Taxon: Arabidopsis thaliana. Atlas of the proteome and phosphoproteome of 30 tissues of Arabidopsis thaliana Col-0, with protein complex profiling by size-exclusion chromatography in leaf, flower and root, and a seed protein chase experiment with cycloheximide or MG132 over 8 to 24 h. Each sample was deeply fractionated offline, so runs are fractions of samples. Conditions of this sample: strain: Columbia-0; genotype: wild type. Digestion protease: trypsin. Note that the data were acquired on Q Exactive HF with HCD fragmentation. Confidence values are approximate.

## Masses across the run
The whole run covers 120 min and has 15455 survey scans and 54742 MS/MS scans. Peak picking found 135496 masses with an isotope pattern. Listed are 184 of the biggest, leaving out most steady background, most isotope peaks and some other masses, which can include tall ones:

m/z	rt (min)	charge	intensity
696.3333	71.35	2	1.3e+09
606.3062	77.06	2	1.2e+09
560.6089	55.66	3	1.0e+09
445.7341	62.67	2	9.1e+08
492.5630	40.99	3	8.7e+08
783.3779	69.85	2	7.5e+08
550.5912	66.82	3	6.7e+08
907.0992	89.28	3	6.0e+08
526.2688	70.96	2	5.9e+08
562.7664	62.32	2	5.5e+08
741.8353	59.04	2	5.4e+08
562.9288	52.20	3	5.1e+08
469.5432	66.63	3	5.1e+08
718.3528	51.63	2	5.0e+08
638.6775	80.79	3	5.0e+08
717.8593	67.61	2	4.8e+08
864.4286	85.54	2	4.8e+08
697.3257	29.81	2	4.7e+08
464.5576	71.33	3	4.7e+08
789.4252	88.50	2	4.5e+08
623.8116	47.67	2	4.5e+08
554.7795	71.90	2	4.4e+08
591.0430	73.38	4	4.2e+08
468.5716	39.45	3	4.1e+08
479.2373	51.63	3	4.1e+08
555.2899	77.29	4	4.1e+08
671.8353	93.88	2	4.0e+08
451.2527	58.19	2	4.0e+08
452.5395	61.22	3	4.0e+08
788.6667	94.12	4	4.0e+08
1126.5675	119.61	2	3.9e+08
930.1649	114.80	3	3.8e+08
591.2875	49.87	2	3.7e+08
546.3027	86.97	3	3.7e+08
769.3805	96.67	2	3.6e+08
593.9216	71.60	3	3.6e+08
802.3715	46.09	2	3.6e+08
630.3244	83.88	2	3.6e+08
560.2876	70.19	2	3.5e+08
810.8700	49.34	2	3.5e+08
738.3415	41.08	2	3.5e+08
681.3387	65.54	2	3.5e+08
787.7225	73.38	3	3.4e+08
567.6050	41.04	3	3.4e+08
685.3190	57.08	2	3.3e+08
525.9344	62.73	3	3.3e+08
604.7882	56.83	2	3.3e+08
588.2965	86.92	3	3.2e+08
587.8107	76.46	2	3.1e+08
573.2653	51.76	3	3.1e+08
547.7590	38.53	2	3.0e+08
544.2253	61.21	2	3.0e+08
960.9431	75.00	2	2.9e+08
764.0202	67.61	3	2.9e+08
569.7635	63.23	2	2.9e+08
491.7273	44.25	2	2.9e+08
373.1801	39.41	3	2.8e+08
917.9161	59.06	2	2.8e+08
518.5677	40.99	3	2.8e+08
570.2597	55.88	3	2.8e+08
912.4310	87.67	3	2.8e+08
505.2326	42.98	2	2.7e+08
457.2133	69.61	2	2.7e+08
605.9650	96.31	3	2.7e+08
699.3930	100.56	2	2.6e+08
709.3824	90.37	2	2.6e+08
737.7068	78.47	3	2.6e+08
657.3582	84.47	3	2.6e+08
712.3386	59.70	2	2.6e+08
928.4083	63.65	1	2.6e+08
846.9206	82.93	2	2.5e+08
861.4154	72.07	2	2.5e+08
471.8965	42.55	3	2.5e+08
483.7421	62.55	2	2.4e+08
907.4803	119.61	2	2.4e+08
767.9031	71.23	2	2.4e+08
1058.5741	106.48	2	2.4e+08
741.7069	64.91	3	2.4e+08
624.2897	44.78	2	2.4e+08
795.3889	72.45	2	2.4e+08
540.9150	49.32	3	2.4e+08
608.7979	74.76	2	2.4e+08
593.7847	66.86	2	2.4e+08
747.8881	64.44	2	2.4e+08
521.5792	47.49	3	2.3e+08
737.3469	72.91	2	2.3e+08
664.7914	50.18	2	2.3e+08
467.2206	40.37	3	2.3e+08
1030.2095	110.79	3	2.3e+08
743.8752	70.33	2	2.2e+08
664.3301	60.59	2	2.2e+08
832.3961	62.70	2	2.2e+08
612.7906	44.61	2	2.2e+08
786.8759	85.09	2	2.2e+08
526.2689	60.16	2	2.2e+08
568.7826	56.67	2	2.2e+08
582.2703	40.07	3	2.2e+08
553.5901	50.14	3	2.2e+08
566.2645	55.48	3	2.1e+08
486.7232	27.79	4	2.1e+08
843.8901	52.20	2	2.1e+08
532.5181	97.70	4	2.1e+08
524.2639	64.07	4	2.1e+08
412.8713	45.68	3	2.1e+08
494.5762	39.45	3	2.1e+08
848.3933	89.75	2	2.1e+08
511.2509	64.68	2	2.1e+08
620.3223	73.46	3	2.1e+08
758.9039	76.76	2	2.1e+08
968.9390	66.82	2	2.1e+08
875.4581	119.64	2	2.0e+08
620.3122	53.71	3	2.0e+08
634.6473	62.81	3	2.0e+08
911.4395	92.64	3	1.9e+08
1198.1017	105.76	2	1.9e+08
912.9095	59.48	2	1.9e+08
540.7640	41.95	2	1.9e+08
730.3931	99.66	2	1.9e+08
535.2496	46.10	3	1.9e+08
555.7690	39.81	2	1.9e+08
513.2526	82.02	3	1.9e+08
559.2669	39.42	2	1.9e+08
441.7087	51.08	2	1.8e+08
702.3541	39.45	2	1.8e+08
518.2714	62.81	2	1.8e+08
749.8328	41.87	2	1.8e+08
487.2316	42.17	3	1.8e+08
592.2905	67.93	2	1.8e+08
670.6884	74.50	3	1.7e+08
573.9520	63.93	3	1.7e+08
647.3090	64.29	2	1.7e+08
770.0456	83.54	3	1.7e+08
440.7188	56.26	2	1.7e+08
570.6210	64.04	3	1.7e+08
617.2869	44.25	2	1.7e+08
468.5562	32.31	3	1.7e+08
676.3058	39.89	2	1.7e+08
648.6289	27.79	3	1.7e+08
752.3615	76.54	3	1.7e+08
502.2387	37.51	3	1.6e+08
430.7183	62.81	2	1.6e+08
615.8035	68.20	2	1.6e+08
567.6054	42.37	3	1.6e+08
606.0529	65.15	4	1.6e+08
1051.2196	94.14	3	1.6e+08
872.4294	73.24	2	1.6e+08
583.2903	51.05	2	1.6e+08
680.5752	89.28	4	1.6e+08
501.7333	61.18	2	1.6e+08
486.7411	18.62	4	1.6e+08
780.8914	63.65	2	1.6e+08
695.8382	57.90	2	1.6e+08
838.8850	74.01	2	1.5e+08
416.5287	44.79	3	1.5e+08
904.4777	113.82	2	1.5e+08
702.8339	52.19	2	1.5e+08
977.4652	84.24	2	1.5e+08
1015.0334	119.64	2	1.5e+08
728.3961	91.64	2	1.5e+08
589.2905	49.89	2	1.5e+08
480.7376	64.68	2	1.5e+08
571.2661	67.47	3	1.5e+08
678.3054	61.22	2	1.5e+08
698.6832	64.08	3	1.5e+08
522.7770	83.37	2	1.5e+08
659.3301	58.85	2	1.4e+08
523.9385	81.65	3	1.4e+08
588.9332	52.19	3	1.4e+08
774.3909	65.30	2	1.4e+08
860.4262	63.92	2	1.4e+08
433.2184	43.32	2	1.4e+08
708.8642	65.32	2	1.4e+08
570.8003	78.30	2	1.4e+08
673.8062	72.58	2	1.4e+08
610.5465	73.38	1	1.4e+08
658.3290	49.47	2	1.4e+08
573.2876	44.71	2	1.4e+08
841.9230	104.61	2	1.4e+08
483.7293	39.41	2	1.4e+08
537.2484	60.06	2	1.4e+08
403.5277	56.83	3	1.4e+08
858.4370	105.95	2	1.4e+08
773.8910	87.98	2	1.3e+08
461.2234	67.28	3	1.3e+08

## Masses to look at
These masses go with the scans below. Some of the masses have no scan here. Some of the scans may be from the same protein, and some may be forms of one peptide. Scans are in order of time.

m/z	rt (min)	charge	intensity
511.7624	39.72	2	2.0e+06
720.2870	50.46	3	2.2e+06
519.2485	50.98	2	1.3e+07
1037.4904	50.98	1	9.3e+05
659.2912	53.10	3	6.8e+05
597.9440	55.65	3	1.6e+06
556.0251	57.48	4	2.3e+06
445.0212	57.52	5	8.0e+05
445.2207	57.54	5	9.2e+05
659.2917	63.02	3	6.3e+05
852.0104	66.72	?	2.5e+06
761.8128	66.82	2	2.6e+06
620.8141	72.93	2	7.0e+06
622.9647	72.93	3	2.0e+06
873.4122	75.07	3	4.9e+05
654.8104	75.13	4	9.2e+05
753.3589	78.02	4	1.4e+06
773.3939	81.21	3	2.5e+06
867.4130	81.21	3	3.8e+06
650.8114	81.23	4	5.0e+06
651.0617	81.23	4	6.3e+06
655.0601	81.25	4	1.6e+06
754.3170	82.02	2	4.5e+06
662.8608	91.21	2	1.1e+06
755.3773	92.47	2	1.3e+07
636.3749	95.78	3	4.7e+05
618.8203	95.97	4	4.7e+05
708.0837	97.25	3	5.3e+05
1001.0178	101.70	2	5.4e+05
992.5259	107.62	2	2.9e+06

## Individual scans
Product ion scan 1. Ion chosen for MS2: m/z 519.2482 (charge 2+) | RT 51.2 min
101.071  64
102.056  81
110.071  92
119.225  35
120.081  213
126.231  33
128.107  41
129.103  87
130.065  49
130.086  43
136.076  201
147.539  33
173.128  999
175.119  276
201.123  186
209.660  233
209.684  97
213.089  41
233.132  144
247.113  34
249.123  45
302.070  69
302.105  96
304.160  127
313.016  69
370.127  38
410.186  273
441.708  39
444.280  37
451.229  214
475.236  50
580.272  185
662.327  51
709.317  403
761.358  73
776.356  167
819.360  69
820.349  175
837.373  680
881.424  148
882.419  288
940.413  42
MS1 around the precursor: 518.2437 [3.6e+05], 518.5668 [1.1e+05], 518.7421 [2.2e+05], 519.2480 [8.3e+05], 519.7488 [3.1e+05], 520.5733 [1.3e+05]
Likeliest peptide: SIQEEFER
Reliability: 99%
Peak labels: 175.119 y1, 304.160 y2, 451.229 y3, 580.272 y4, 709.317 y5, 837.373 y6, 201.123 b2, 819.360 y6-H2O, 820.349 y6-NH3, 410.186 y6-H2O++, 173.128 a2, 101.071 imm. Q, 102.056 imm. E, 120.081 imm. F

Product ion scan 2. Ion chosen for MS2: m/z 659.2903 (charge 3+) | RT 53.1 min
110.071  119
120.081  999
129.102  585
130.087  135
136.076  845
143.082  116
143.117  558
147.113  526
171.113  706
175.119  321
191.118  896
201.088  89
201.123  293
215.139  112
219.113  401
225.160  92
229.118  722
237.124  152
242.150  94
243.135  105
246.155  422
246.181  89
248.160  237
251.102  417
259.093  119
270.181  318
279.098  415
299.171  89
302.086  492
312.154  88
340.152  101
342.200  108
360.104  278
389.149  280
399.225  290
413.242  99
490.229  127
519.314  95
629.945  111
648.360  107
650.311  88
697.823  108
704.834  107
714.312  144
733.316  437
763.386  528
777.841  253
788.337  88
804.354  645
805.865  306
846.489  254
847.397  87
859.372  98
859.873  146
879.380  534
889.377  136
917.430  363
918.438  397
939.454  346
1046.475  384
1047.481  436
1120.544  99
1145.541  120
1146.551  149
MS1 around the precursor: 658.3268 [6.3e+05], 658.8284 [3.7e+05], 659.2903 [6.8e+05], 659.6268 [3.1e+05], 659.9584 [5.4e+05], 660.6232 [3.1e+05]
Likeliest peptide: AFM(ox)SDC(cam)KDELDEATTVK
Reliability: 99%
Peak labels: 147.113 y1, 246.181 y2, 519.314 y5, 648.360 y6, 763.386 y7, 1120.544 y10, 704.834 y12++, 805.865 y14++, 879.380 y15++, 219.113 b2, 129.102 y1-H2O, 130.087 y1-NH3, 191.118 a2, 120.081 imm. F
Likely also present: AVVELANEEDAR, 2+, precursor 658.33. Ions: 171.113 b2, 175.119 y1, 246.155 y2, 270.181 b3, 399.225 b4, 490.229 y4, 733.316 y6, 804.354 y7, 917.430 y8, 1046.475 y9, 1145.541 y10

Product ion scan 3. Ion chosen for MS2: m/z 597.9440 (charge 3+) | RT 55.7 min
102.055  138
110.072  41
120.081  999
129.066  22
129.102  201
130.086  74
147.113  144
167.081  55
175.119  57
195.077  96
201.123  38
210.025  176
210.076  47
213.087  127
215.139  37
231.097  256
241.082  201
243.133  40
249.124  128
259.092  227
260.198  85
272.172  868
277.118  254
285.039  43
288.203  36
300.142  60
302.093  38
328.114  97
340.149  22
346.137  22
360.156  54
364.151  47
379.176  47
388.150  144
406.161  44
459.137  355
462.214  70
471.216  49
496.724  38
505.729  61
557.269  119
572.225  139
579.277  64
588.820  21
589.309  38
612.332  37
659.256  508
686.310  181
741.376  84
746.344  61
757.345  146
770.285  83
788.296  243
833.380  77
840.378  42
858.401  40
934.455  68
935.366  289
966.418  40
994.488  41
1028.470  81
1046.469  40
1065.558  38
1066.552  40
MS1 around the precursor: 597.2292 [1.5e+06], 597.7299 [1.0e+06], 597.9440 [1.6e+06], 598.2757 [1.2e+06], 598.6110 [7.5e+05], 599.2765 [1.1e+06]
Likeliest peptide: RDDGIEATTSFPDDPR
Reliability: 99%
Peak labels: 175.119 y1, 272.172 y2, 300.142 y5++, 746.344 y6, 833.380 y7, 557.269 b5, 686.310 b6, 757.345 b7, 379.176 b7++, 858.401 b8, 1046.469 b10, 840.378 b8-H2O, 471.216 b9-H2O++, 1028.470 b10-H2O, 328.114 internal PDD, 360.156 internal FPD, 102.055 imm. E, 120.081 imm. F

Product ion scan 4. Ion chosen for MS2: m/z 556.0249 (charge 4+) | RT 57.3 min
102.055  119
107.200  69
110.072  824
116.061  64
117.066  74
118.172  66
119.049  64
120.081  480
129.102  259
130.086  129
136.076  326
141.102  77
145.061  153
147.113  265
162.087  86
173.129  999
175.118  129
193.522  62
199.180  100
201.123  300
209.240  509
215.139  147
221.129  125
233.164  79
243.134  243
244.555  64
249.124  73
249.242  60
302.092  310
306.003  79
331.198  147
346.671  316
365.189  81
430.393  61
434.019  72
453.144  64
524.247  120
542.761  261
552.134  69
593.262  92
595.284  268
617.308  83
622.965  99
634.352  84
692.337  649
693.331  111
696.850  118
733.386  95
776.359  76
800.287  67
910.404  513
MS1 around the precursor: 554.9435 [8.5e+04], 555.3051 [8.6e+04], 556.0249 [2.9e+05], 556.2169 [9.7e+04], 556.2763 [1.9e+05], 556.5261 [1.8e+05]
Likeliest peptide: LELHFRPEDPSAHPAYGER
Reliability: 90%
Peak labels: 175.118 y1, 524.247 y4, 595.284 y5, 692.337 y6, 346.671 y6++, 542.761 y10++, 243.134 b2, 696.850 b12++, 215.139 a2, 102.055 imm. E, 110.072 imm. H, 120.081 imm. F, 136.076 imm. Y

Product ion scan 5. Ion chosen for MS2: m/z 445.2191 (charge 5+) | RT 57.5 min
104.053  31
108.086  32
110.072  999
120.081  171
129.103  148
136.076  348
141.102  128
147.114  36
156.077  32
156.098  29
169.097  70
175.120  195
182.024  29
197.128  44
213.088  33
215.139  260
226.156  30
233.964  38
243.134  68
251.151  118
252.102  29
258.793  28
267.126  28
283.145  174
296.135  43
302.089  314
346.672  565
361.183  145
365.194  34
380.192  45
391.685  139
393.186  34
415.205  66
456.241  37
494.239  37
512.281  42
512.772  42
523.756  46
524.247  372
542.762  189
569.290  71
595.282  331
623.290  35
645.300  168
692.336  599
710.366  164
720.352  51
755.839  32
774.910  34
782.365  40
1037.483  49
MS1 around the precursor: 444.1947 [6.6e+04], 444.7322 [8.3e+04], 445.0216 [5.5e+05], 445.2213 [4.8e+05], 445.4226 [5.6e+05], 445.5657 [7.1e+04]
Likeliest peptide: LELHFRPEDPSAHPAYGER as its M+1 isotope
Reliability: 99%
Peak labels: 175.120 y1, 361.183 y3, 524.247 y4, 595.282 y5, 692.336 y6, 346.672 y6++, 415.205 y7++, 494.239 y9++, 542.762 y10++, 243.134 b2, 569.290 b9++, 782.365 y14-H2O++, 215.139 a2, 141.102 internal PA-CO, 169.097 internal PA, 213.088 internal DP, 251.151 internal LH, 296.135 internal SAH, 380.192 internal ELH, 393.186 internal PSAH, 110.072 imm. H, 120.081 imm. F, 136.076 imm. Y

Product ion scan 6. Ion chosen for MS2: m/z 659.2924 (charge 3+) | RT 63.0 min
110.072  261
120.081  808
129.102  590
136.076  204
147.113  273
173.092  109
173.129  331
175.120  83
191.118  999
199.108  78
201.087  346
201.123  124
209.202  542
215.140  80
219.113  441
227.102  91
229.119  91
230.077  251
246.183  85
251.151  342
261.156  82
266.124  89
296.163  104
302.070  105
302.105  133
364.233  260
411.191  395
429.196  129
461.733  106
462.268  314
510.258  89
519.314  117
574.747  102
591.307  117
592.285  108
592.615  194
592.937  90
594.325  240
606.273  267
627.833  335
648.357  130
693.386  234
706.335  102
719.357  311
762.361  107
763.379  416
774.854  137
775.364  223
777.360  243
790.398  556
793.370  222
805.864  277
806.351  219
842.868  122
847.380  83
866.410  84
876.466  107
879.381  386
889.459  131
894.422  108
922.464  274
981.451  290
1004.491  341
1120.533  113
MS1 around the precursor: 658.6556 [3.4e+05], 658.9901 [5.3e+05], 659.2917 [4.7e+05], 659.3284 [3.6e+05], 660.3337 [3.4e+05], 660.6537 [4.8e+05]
Same precursor as scan 2, but 10 min later. Shared peaks include that scan's y1, y2, y5, y6, y7, y10, y14++ and y15++.
Likeliest peptide: AFM(ox)SDC(cam)KDELDEATTVK
Reliability: 99%
Peak labels: 147.113 y1, 246.183 y2, 519.314 y5, 648.357 y6, 763.379 y7, 876.466 y8, 1120.533 y10, 805.864 y14++, 879.381 y15++, 219.113 b2, 129.102 y1-H2O, 847.380 y15-CH4SO++, 191.118 a2, 429.196 internal LDEA, 120.081 imm. F
Likely also present: IHITEVNDASTSDEPFAK, 3+, precursor 658.65. Ions: 251.151 b2, 364.233 b3, 462.268 y4, 594.325 b5, 793.370 y7, 894.422 y8, 922.464 b8, 981.451 y9

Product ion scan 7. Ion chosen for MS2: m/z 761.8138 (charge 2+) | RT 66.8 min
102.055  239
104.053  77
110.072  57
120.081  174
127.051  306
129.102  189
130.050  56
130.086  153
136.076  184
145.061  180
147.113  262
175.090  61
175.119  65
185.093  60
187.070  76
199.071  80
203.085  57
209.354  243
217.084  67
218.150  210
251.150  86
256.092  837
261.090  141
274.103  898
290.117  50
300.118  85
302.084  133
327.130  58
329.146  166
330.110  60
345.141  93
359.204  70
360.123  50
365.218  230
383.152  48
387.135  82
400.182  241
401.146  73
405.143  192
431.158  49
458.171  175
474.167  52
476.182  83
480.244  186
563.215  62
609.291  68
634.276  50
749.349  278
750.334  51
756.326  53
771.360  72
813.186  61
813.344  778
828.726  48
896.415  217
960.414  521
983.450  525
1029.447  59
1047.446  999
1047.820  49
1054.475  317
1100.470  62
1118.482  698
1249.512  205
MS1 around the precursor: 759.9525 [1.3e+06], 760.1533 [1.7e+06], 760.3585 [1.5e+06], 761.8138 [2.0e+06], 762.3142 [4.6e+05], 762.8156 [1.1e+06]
Likeliest peptide: GSEMASFGM(ox)EDFAK
Reliability: 99%
Peak labels: 147.113 y1, 218.150 y2, 365.218 y3, 480.244 y4, 609.291 y5, 756.326 y6, 813.344 y7, 960.414 y8, 1047.446 y9, 1118.482 y10, 1249.512 y11, 145.061 b2, 274.103 b3, 405.143 b4, 476.182 b5, 563.215 b6, 129.102 y1-H2O, 130.086 y1-NH3, 749.349 y7-CH4SO, 896.415 y8-CH4SO, 983.450 y9-CH4SO, 1100.470 y10-H2O, 127.051 b2-H2O, 256.092 b3-H2O, 387.135 b4-H2O, 458.171 b5-H2O, 175.090 internal MA-CO, 199.071 internal SE-H2O, 203.085 internal MA, 217.084 internal SE, 261.090 internal EM, 290.117 internal MAS, 102.055 imm. E, 104.053 imm. M, 120.081 imm. F

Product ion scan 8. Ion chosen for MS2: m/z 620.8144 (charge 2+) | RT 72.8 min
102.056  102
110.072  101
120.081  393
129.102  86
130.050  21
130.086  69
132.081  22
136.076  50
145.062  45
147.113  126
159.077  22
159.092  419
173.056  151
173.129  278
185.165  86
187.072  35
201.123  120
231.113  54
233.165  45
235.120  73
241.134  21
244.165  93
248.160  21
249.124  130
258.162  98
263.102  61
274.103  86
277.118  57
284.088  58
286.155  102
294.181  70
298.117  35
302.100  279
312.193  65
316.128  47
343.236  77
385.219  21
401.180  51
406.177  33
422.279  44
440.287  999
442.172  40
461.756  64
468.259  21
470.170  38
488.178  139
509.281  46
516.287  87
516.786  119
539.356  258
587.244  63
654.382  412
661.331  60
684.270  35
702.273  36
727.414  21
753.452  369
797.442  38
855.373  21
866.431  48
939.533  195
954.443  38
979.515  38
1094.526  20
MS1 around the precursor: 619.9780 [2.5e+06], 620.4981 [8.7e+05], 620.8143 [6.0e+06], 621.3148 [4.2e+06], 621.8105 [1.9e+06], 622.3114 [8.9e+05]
Likeliest peptide: DGEWVDVPPVK
Reliability: 99%
Peak labels: 147.113 y1, 343.236 y3, 440.287 y4, 539.356 y5, 654.382 y6, 753.452 y7, 939.533 y8, 173.056 b2, 302.100 b3, 488.178 b4, 587.244 b5, 702.273 b6, 1094.526 b10, 129.102 y1-H2O, 130.086 y1-NH3, 422.279 y4-H2O, 461.756 y8-NH3++, 284.088 b3-H2O, 470.170 b4-H2O, 145.062 a2, 274.103 a3, 159.077 internal GE-CO, 187.072 internal GE, 258.162 internal WV-CO, 286.155 internal WV, 294.181 internal VPP, 298.117 internal EW-H2O, 316.128 internal EW, 401.180 internal WVD, 102.056 imm. E, 159.092 imm. W

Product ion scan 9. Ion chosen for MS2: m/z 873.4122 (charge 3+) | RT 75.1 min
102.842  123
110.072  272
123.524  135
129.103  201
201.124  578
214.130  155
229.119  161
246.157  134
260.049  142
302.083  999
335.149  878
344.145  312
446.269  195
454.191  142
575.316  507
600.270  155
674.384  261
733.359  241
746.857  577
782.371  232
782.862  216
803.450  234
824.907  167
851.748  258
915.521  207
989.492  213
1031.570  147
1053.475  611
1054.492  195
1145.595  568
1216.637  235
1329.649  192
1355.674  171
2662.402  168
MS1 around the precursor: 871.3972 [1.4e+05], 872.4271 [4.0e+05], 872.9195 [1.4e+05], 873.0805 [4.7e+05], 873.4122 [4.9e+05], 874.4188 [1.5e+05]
Likeliest peptide: GRPLTLEDSEAGEHAPLM(ox)VFDC(cam)R as its M+2 isotope
Reliability: 60%
Peak labels: 335.149 y2, 1053.475 y8, 214.130 b2, 746.857 b14++, 782.371 b15++, 110.072 imm. H

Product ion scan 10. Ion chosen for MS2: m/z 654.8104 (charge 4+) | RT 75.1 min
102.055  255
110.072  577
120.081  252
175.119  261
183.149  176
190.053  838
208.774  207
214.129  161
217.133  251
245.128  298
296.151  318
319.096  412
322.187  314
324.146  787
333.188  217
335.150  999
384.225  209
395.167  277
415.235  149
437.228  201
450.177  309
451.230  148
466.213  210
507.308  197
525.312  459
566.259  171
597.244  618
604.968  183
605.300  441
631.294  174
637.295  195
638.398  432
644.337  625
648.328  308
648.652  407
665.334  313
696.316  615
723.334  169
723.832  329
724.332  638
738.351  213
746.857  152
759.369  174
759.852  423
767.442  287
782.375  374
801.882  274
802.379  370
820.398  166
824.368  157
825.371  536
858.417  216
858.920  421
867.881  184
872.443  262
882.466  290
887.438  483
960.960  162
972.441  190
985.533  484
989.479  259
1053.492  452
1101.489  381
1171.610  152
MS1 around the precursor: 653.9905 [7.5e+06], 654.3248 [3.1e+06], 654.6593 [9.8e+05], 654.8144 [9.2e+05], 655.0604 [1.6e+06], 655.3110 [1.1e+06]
Likeliest peptide: GRPLTLEDSEAGEHAPLM(ox)VFDC(cam)R
Reliability: 99%
Peak labels: 175.119 y1, 335.150 y2, 450.177 y3, 597.244 y4, 696.316 y5, 1053.492 y8, 631.294 y10++, 724.332 y12++, 759.852 y13++, 824.368 y14++, 867.881 y15++, 214.129 b2, 525.312 b5, 638.398 b6, 767.442 b7, 384.225 b7++, 882.466 b8, 746.857 b14++, 782.375 b15++, 887.438 b17++, 960.960 b18++, 507.308 b5-H2O, 738.351 b14-NH3++, 395.167 internal AGEH, 102.055 imm. E, 110.072 imm. H, 120.081 imm. F

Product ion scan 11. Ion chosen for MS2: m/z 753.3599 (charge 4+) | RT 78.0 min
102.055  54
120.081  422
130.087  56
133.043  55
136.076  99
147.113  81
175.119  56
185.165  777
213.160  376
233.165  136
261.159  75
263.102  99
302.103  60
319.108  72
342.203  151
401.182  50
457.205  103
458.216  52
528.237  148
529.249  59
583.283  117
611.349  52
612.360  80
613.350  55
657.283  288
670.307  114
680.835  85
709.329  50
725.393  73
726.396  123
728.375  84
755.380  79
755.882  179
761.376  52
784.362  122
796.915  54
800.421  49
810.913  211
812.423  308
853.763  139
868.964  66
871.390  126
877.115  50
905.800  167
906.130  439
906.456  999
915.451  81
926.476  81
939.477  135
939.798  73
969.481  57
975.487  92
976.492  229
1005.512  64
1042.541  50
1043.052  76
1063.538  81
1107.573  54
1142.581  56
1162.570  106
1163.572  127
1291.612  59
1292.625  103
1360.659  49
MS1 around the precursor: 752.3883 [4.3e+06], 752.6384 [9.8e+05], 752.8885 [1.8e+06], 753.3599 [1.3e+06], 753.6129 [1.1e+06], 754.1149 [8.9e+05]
Likeliest peptide: FLPSHVAVVFDHDGVPYGTTSNSSTGYR
Reliability: 90%
Peak labels: 175.119 y1, 583.283 y5, 670.307 y6, 784.362 y7, 871.390 y8, 261.159 b2, 761.376 b14++, 810.913 b15++, 969.481 b18++, 528.237 y10-H2O++, 233.165 a2, 120.081 imm. F, 136.076 imm. Y
Likely also present: LVEWYSGGPPIER, 2+, precursor 751.88. Ions: 213.160 b2, 342.203 b3, 611.349 y5, 725.393 y7, 812.423 y8, 975.487 y9

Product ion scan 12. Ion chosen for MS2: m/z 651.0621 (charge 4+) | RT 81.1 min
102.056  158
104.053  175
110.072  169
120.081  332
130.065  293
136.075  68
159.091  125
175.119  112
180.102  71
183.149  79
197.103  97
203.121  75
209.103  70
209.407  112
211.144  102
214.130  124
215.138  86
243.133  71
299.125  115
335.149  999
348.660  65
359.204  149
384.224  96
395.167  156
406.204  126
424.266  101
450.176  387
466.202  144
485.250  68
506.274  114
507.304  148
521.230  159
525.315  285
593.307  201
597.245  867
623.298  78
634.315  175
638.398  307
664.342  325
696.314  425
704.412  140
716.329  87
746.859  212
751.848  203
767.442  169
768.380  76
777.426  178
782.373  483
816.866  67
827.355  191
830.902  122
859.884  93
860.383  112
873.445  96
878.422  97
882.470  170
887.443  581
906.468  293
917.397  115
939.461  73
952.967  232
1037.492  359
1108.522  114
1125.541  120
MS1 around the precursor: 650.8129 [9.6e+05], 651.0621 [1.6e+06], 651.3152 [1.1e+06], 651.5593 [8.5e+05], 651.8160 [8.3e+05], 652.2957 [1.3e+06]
Likeliest peptide: GRPLTLEDSEAGEHAPLMVFDC(cam)R as its M+1 isotope
Reliability: 99%
Peak labels: 175.119 y1, 335.149 y2, 450.176 y3, 597.245 y4, 299.125 y4++, 696.314 y5, 348.660 y5++, 827.355 y6, 1037.492 y8, 1108.522 y9, 623.298 y10++, 716.329 y12++, 751.848 y13++, 859.884 y15++, 917.397 y16++, 214.130 b2, 424.266 b4, 525.315 b5, 638.398 b6, 767.442 b7, 384.224 b7++, 882.470 b8, 485.250 b9++, 746.859 b14++, 782.373 b15++, 830.902 b16++, 887.443 b17++, 952.967 b18++, 197.103 b2-NH3, 507.304 b5-H2O, 183.149 internal PL-CO, 209.103 internal HA, 211.144 internal PL, 215.138 internal LT, 243.133 internal LE, 395.167 internal AGEH, 102.056 imm. E, 104.053 imm. M, 110.072 imm. H, 120.081 imm. F, 860.383 y15++ iso1

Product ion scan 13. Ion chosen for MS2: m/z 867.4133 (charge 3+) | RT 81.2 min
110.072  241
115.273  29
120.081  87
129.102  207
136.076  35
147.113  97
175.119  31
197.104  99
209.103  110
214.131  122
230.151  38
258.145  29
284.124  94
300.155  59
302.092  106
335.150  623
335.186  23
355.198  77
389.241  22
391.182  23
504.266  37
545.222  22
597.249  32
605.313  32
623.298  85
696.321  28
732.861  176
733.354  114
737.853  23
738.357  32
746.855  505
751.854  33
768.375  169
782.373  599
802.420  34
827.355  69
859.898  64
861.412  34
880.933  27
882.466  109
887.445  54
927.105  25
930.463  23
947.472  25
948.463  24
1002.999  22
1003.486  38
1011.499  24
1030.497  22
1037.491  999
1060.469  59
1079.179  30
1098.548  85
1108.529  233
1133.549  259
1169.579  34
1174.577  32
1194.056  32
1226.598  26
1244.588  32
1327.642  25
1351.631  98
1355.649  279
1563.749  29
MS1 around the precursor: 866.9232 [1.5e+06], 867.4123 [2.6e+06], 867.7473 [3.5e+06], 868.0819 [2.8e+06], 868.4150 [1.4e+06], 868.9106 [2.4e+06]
Relative to scan 10, the neutral mass is about 15.99 Da lighter. Recurring here: that scan's b8, b14++, b15++, b17++, y1, y2, y4 and y5. Moved by the same mass, divided by the ion's charge: scan 10's y8 to 1037.491, y10++ to 623.298, y13++ to 751.854, y15++ to 859.898.
Likeliest peptide: GRPLTLEDSEAGEHAPLMVFDC(cam)R
Reliability: 99%
Peak labels: 175.119 y1, 335.150 y2, 597.249 y4, 696.321 y5, 827.355 y6, 1037.491 y8, 1108.529 y9, 623.298 y10++, 751.854 y13++, 859.898 y15++, 1194.056 y21++, 214.131 b2, 882.466 b8, 1098.548 b10, 1169.579 b11, 1226.598 b12, 1355.649 b13, 746.855 b14++, 1563.749 b15, 782.373 b15++, 887.445 b17++, 1133.549 b21++, 197.104 b2-NH3, 737.853 b14-H2O++, 1327.642 a13, 861.412 precursor-H2O+++, 209.103 internal HA, 110.072 imm. H, 120.081 imm. F, 738.357 b14-H2O++ iso1

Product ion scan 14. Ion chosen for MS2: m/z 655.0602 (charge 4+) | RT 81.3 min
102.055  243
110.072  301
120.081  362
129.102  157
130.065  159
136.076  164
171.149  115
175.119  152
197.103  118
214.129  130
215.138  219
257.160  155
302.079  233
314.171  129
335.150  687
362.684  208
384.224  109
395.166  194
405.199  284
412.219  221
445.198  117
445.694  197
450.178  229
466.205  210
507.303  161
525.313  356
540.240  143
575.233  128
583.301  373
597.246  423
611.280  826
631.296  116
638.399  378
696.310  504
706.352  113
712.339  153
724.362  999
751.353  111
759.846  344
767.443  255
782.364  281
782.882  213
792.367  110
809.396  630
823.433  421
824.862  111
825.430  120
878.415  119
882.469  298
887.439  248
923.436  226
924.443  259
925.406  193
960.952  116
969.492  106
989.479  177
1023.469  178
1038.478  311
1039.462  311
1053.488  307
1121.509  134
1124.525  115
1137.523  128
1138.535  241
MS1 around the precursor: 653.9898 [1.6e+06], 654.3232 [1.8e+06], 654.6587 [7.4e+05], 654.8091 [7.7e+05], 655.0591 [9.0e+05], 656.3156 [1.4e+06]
Likeliest peptide: GRPLTLEDSEAGEHAPLM(ox)VFDC(cam)R as its M+1 isotope
Reliability: 99%
Peak labels: 175.119 y1, 335.150 y2, 450.178 y3, 597.246 y4, 696.310 y5, 1053.488 y8, 1124.525 y9, 631.296 y10++, 759.846 y13++, 925.406 y16++, 214.129 b2, 525.313 b5, 638.399 b6, 767.443 b7, 384.224 b7++, 882.469 b8, 969.492 b9, 782.364 b15++, 887.439 b17++, 960.952 b18++, 197.103 b2-NH3, 507.303 b5-H2O, 395.166 internal AGEH, 102.055 imm. E, 110.072 imm. H, 120.081 imm. F

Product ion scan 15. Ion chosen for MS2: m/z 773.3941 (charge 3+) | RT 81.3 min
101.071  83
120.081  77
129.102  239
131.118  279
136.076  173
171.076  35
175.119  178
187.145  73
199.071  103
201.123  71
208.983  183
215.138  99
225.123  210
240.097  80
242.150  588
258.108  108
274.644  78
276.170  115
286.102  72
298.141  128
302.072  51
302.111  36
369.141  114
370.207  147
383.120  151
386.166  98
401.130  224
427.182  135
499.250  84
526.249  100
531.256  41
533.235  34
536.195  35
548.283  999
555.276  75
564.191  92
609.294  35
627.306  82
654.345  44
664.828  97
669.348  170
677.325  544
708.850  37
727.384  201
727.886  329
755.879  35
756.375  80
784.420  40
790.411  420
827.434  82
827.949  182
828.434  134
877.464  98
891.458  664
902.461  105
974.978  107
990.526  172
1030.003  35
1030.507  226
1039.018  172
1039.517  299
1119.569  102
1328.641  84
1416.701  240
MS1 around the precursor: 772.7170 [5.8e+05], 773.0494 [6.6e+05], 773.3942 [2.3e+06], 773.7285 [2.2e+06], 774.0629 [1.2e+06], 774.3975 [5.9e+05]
Likeliest peptide: LQQEQFKPAEQ(deam)VTLEPFER
Reliability: 99%
Peak labels: 175.119 y1, 548.283 y4, 274.644 y4++, 677.325 y5, 790.411 y6, 891.458 y7, 990.526 y8, 1119.569 y9, 1416.701 y12, 708.850 y12++, 974.978 y16++, 1039.018 y17++, 242.150 b2, 370.207 b3, 499.250 b4, 627.306 b5, 1328.641 b11, 664.828 b11++, 531.256 y4-NH3, 1030.003 y17-H2O++, 1030.507 y17-NH3++, 225.123 b2-NH3, 609.294 b5-H2O, 756.375 b6-H2O, 755.879 b13-H2O++, 187.145 internal TL-CO, 201.123 internal VT, 215.138 internal TL, 240.097 internal QE-H2O, 258.108 internal QE, 276.170 internal FK, 298.141 internal PAE, 386.166 internal QQE, 427.182 internal PAEQ(deam), 526.249 internal PAEQ(deam)V, 533.235 internal QEQF, 101.071 imm. Q, 120.081 imm. F, 1039.517 y17++ iso1

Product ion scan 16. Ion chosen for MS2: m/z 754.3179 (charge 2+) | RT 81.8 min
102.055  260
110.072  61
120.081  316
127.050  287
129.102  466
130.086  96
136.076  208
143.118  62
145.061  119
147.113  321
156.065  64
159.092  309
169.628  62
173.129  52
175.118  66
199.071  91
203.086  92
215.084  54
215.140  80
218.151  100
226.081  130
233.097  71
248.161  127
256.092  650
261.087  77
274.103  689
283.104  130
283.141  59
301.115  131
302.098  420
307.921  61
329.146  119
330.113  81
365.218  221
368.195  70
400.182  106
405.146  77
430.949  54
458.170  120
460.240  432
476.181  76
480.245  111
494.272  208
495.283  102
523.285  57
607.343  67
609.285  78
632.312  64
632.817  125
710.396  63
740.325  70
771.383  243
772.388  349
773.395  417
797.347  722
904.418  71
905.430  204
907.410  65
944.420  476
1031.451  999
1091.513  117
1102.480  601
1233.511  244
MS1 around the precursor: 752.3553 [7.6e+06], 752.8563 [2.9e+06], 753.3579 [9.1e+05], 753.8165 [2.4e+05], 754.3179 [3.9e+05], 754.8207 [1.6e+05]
Likeliest peptide: GSEMASFGMEDFAK as its M+1 isotope
Reliability: 99%
Peak labels: 147.113 y1, 218.151 y2, 365.218 y3, 480.245 y4, 609.285 y5, 740.325 y6, 797.347 y7, 944.420 y8, 1031.451 y9, 1102.480 y10, 1233.511 y11, 145.061 b2, 274.103 b3, 405.146 b4, 476.181 b5, 129.102 y1-H2O, 130.086 y1-NH3, 127.050 b2-H2O, 256.092 b3-H2O, 458.170 b5-H2O, 203.086 internal MA, 102.055 imm. E, 120.081 imm. F

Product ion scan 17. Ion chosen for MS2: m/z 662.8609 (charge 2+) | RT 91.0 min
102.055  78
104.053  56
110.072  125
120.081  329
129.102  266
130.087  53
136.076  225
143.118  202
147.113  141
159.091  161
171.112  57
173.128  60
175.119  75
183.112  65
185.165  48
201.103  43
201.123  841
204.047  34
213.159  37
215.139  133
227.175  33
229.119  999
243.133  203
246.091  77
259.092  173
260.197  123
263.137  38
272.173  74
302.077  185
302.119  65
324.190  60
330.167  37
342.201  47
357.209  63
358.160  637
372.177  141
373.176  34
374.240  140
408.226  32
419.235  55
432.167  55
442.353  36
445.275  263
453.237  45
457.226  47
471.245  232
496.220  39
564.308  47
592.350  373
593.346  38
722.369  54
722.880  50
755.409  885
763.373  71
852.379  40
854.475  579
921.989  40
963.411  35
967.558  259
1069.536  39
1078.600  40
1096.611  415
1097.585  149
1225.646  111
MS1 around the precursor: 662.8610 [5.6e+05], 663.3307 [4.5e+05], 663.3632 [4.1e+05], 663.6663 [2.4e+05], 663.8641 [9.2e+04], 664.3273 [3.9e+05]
Likeliest peptide: VEELVYFANLK
Reliability: 99%
Peak labels: 147.113 y1, 260.197 y2, 374.240 y3, 445.275 y4, 592.350 y5, 755.409 y6, 854.475 y7, 967.558 y8, 1096.611 y9, 1225.646 y10, 229.119 b2, 358.160 b3, 471.245 b4, 129.102 y1-H2O, 130.087 y1-NH3, 357.209 y3-NH3, 1078.600 y9-H2O, 453.237 b4-H2O, 201.123 a2, 330.167 a3, 185.165 internal LV-CO, 213.159 internal LV, 215.139 internal EL-CO, 243.133 internal EL, 259.092 internal EE, 263.137 internal VY, 324.190 internal ELV-H2O, 342.201 internal ELV, 372.177 internal EEL, 496.220 internal YFAN, 102.055 imm. E, 120.081 imm. F, 136.076 imm. Y

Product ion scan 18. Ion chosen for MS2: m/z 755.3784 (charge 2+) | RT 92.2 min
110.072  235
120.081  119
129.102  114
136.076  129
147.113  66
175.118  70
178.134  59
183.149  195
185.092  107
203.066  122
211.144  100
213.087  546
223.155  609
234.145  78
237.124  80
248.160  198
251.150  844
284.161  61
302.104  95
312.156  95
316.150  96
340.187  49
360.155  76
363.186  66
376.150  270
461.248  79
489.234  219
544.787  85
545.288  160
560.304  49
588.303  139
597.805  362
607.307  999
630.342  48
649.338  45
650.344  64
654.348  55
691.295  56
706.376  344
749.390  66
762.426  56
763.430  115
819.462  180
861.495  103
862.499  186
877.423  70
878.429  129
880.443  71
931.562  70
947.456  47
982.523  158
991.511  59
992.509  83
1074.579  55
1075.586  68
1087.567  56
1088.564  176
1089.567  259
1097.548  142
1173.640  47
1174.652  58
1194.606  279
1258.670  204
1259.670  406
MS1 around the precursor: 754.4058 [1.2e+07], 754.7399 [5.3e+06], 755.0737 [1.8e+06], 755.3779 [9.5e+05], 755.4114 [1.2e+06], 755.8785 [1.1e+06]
Likeliest peptide: SDLPDYIVPFDTK
Reliability: 99%
Peak labels: 147.113 y1, 248.160 y2, 363.186 y3, 607.307 y5, 706.376 y6, 819.462 y7, 982.523 y8, 1097.548 y9, 1194.606 y10, 597.805 y10++, 654.348 y11++, 203.066 b2, 316.150 b3, 691.295 b6, 129.102 y1-H2O, 360.155 internal PFD, 376.150 internal PDY, 489.234 internal LPDY, 588.303 internal PDYIV, 120.081 imm. F, 136.076 imm. Y

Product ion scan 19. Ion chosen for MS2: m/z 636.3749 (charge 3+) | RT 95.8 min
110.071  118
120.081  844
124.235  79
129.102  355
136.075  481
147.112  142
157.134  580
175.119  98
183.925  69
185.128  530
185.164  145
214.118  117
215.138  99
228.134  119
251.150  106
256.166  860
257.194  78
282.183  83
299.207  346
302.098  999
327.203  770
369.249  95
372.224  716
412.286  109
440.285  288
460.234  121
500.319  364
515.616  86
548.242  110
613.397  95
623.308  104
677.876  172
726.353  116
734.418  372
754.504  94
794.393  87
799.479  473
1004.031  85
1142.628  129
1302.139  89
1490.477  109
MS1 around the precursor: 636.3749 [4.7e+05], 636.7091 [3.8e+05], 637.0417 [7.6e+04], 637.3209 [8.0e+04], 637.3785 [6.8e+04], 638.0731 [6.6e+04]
Likeliest peptide: LAAAILGGVDNIWIKPGAK
Reliability: 99%
Peak labels: 147.112 y1, 372.224 y4, 500.319 y5, 613.397 y6, 799.479 y7, 677.876 y13++, 734.418 y14++, 185.128 b2, 256.166 b3, 327.203 b4, 440.285 b5, 129.102 y1-H2O, 157.134 a2, 299.207 a4, 214.118 internal AAA, 228.134 internal NI, 369.249 internal AAIL

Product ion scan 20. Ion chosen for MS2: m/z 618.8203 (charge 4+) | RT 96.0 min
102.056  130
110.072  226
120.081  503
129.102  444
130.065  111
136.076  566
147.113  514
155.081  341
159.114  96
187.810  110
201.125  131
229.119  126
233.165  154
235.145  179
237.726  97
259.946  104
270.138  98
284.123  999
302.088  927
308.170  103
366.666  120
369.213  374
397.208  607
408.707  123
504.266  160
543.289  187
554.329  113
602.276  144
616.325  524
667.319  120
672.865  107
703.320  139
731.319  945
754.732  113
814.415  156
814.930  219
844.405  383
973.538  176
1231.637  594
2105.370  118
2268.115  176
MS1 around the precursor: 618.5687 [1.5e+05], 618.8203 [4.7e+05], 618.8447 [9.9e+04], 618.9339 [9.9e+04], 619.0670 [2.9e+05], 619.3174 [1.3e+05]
Likeliest peptide: AVHFM(ox)ELPGEIPNSELHFFIK as its M+1 isotope
Reliability: 90%
Peak labels: 147.113 y1, 554.329 y4, 1231.637 y10, 616.325 y10++, 672.865 y11++, 814.415 y14++, 543.289 y14+++, 308.170 b3, 602.276 b5, 731.319 b6, 844.405 b7, 129.102 y1-H2O, 667.319 b6-CH4SO, 703.320 a6, 284.123 internal PGE, 397.208 internal ELPG, 102.056 imm. E, 110.072 imm. H, 120.081 imm. F

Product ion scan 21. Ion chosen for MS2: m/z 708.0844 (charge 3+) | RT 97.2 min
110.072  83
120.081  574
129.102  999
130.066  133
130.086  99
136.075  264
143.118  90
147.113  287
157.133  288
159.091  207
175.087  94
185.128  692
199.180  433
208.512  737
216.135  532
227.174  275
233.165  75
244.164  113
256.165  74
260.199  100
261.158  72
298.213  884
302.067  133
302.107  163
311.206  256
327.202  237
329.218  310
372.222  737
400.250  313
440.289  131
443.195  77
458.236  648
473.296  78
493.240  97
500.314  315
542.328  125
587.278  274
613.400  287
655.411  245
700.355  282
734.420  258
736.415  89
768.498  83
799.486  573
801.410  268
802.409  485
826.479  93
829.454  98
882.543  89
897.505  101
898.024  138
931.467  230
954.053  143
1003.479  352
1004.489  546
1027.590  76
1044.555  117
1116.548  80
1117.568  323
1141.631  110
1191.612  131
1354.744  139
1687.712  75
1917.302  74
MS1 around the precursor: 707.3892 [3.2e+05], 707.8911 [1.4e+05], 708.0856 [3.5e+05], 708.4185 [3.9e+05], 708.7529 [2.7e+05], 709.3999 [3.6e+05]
Compared with scan 19, this peptide measures about 215.13 Da heavier. The peaks in common include scan 19's y1, y4, y5, y6, y7 and y14++. Moved by the same mass: that scan's b2 to 400.250 (b4 here), b4 to 542.328 (b6 here), b5 to 655.411 (b7 here).
Likeliest peptide: SKLAAAILGGVDNIWIKPGAK
Reliability: 99%
Peak labels: 147.113 y1, 372.222 y4, 500.314 y5, 613.400 y6, 799.486 y7, 1141.631 y10, 1354.744 y13, 734.420 y14++, 826.479 y16++, 897.505 y18++, 954.053 y19++, 216.135 b2, 329.218 b3, 400.250 b4, 542.328 b6, 655.411 b7, 768.498 b8, 882.543 b10, 129.102 y1-H2O, 130.086 y1-NH3, 311.206 b3-H2O, 256.165 internal LAA, 298.213 internal AIL, 327.202 internal LAAA, 159.091 imm. W

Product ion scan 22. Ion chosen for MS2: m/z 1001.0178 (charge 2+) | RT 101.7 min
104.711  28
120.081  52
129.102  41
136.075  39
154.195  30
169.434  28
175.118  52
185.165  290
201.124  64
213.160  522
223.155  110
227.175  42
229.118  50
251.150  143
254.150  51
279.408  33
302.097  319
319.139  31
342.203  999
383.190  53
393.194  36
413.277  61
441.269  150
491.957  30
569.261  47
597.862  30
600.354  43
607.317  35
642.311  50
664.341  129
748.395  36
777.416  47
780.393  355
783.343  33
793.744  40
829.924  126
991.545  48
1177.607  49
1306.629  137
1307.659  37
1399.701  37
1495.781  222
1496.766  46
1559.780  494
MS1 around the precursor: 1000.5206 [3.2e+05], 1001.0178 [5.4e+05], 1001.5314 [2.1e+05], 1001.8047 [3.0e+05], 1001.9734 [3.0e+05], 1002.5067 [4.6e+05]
Likeliest peptide: VIEVPGVEADDVIGTLAM(ox)R as its M+1 isotope
Reliability: 99%
Peak labels: 175.118 y1, 393.194 y3, 607.317 y5, 664.341 y6, 777.416 y7, 1177.607 y11, 1306.629 y12, 1559.780 y15, 780.393 y15++, 829.924 y16++, 213.160 b2, 342.203 b3, 441.269 b4, 1495.781 y15-CH4SO, 748.395 y15-CH4SO++, 185.165 a2, 413.277 a4, 201.124 internal EV-CO, 229.118 internal EV, 254.150 internal VPG, 302.097 internal ADD, 383.190 internal EVPG

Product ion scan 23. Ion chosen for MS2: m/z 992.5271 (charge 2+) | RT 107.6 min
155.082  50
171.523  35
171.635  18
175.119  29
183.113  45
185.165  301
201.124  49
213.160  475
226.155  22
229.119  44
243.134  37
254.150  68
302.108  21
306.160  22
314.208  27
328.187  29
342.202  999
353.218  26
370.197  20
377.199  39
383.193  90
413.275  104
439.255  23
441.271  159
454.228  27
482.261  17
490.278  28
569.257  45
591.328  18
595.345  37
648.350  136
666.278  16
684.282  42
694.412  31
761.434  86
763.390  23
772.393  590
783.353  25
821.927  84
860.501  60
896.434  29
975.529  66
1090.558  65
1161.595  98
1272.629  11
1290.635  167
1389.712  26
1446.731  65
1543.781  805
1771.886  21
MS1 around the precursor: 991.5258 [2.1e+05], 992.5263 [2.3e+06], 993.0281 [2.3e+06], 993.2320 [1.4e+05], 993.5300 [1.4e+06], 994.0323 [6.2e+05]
Likeliest peptide: VIEVPGVEADDVIGTLAMR
Reliability: 99%
Peak labels: 175.119 y1, 306.160 y2, 377.199 y3, 490.278 y4, 591.328 y5, 648.350 y6, 761.434 y7, 860.501 y8, 975.529 y9, 1090.558 y10, 1161.595 y11, 1290.635 y12, 1389.712 y13, 1446.731 y14, 1543.781 y15, 772.393 y15++, 821.927 y16++, 1771.886 y17, 213.160 b2, 342.202 b3, 441.271 b4, 595.345 b6, 694.412 b7, 1272.629 y12-H2O, 763.390 y15-H2O++, 185.165 a2, 314.208 a3, 413.275 a4, 155.082 internal PG, 201.124 internal EV-CO, 229.119 internal EV, 243.134 internal IE, 254.150 internal VPG, 328.187 internal DVI, 353.218 internal VPGV, 383.193 internal EVPG, 439.255 internal IEVP, 454.228 internal PGVEA, 569.257 internal PGVEAD

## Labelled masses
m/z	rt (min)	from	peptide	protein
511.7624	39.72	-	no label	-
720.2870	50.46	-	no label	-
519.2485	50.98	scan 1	SIQEEFER	Transcription factor IIIC, subunit 5 (F4KH50)
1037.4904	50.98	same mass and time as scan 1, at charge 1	SIQEEFER	Transcription factor IIIC, subunit 5 (F4KH50)
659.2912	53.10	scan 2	AFM(ox)SDC(cam)KDELDEATTVK	VPS18
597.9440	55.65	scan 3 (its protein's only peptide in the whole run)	RDDGIEATTSFPDDPR	Homeodomain-like superfamily protein (F4JVA4) (rests on one peptide)
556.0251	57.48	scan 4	LELHFRPEDPSAHPAYGER	Transcription factor IIIC, subunit 5 (F4KH50)
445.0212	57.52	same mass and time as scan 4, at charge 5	LELHFRPEDPSAHPAYGER	Transcription factor IIIC, subunit 5 (F4KH50)
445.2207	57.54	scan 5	LELHFRPEDPSAHPAYGER as its M+1 isotope	Transcription factor IIIC, subunit 5 (F4KH50)
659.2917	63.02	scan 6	AFM(ox)SDC(cam)KDELDEATTVK	VPS18
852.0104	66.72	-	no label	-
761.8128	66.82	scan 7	GSEMASFGM(ox)EDFAK	OEX1
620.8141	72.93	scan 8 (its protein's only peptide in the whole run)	DGEWVDVPPVK	ACO4 (rests on one peptide)
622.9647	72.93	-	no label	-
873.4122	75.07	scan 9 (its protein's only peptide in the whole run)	GRPLTLEDSEAGEHAPLM(ox)VFDC(cam)R as its M+2 isotope (uncertain)	Uncharacterized protein AT4g32930 (O82636), if the peptide is right (rests on one peptide)
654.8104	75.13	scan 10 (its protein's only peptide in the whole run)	GRPLTLEDSEAGEHAPLM(ox)VFDC(cam)R	Uncharacterized protein AT4g32930 (O82636) (rests on one peptide)
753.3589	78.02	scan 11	FLPSHVAVVFDHDGVPYGTTSNSSTGYR	OEX1
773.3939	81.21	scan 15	LQQEQFKPAEQ(deam)VTLEPFER	FIB2 (or a close relative)
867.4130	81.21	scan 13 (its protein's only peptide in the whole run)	GRPLTLEDSEAGEHAPLMVFDC(cam)R	Uncharacterized protein AT4g32930 (O82636) (rests on one peptide)
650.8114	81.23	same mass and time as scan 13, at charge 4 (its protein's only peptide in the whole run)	GRPLTLEDSEAGEHAPLMVFDC(cam)R	Uncharacterized protein AT4g32930 (O82636) (rests on one peptide)
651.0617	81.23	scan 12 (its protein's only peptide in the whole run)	GRPLTLEDSEAGEHAPLMVFDC(cam)R as its M+1 isotope	Uncharacterized protein AT4g32930 (O82636) (rests on one peptide)
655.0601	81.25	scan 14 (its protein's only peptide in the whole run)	GRPLTLEDSEAGEHAPLM(ox)VFDC(cam)R as its M+1 isotope	Uncharacterized protein AT4g32930 (O82636) (rests on one peptide)
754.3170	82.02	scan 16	GSEMASFGMEDFAK as its M+1 isotope	OEX1
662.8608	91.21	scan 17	VEELVYFANLK	VPS18
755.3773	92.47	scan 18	SDLPDYIVPFDTK	OEX1
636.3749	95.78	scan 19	LAAAILGGVDNIWIKPGAK	FIB2 (or a close relative)
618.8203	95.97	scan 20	AVHFM(ox)ELPGEIPNSELHFFIK as its M+1 isotope	VPS18
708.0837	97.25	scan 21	SKLAAAILGGVDNIWIKPGAK	FIB2 (or a close relative)
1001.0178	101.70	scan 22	VIEVPGVEADDVIGTLAM(ox)R as its M+1 isotope	OEX1
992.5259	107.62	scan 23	VIEVPGVEADDVIGTLAMR	OEX1

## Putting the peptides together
- Scans 1, 4 and 5: 2 peptides of Transcription factor IIIC, subunit 5 (At5g24450, F4KH50). These scans cover residues 54-72 and 422-429 of its 554 residues.
- Scans 2, 6, 17 and 20: 3 peptides of Vacuolar sorting protein 18 (VPS18, F4IDS7). These scans cover residues 214-234, 500-516 and 524-534 of its 988 residues.
- Scans 7, 11, 16, 18, 22 and 23: 4 peptides of 5'-3' exonuclease family protein (OEX1, A8MQG8). These scans cover residues 170-197, 241-259, 293-306 and 388-400 of its 448 residues.
- Scans 15, 19 and 21: 3 peptides of rRNA 2'-O-methyltransferase fibrillarin 2 (FIB2, Q94AH9). These scans cover residues 137-157 and 281-299 of its 320 residues. Each could also come from a close relative.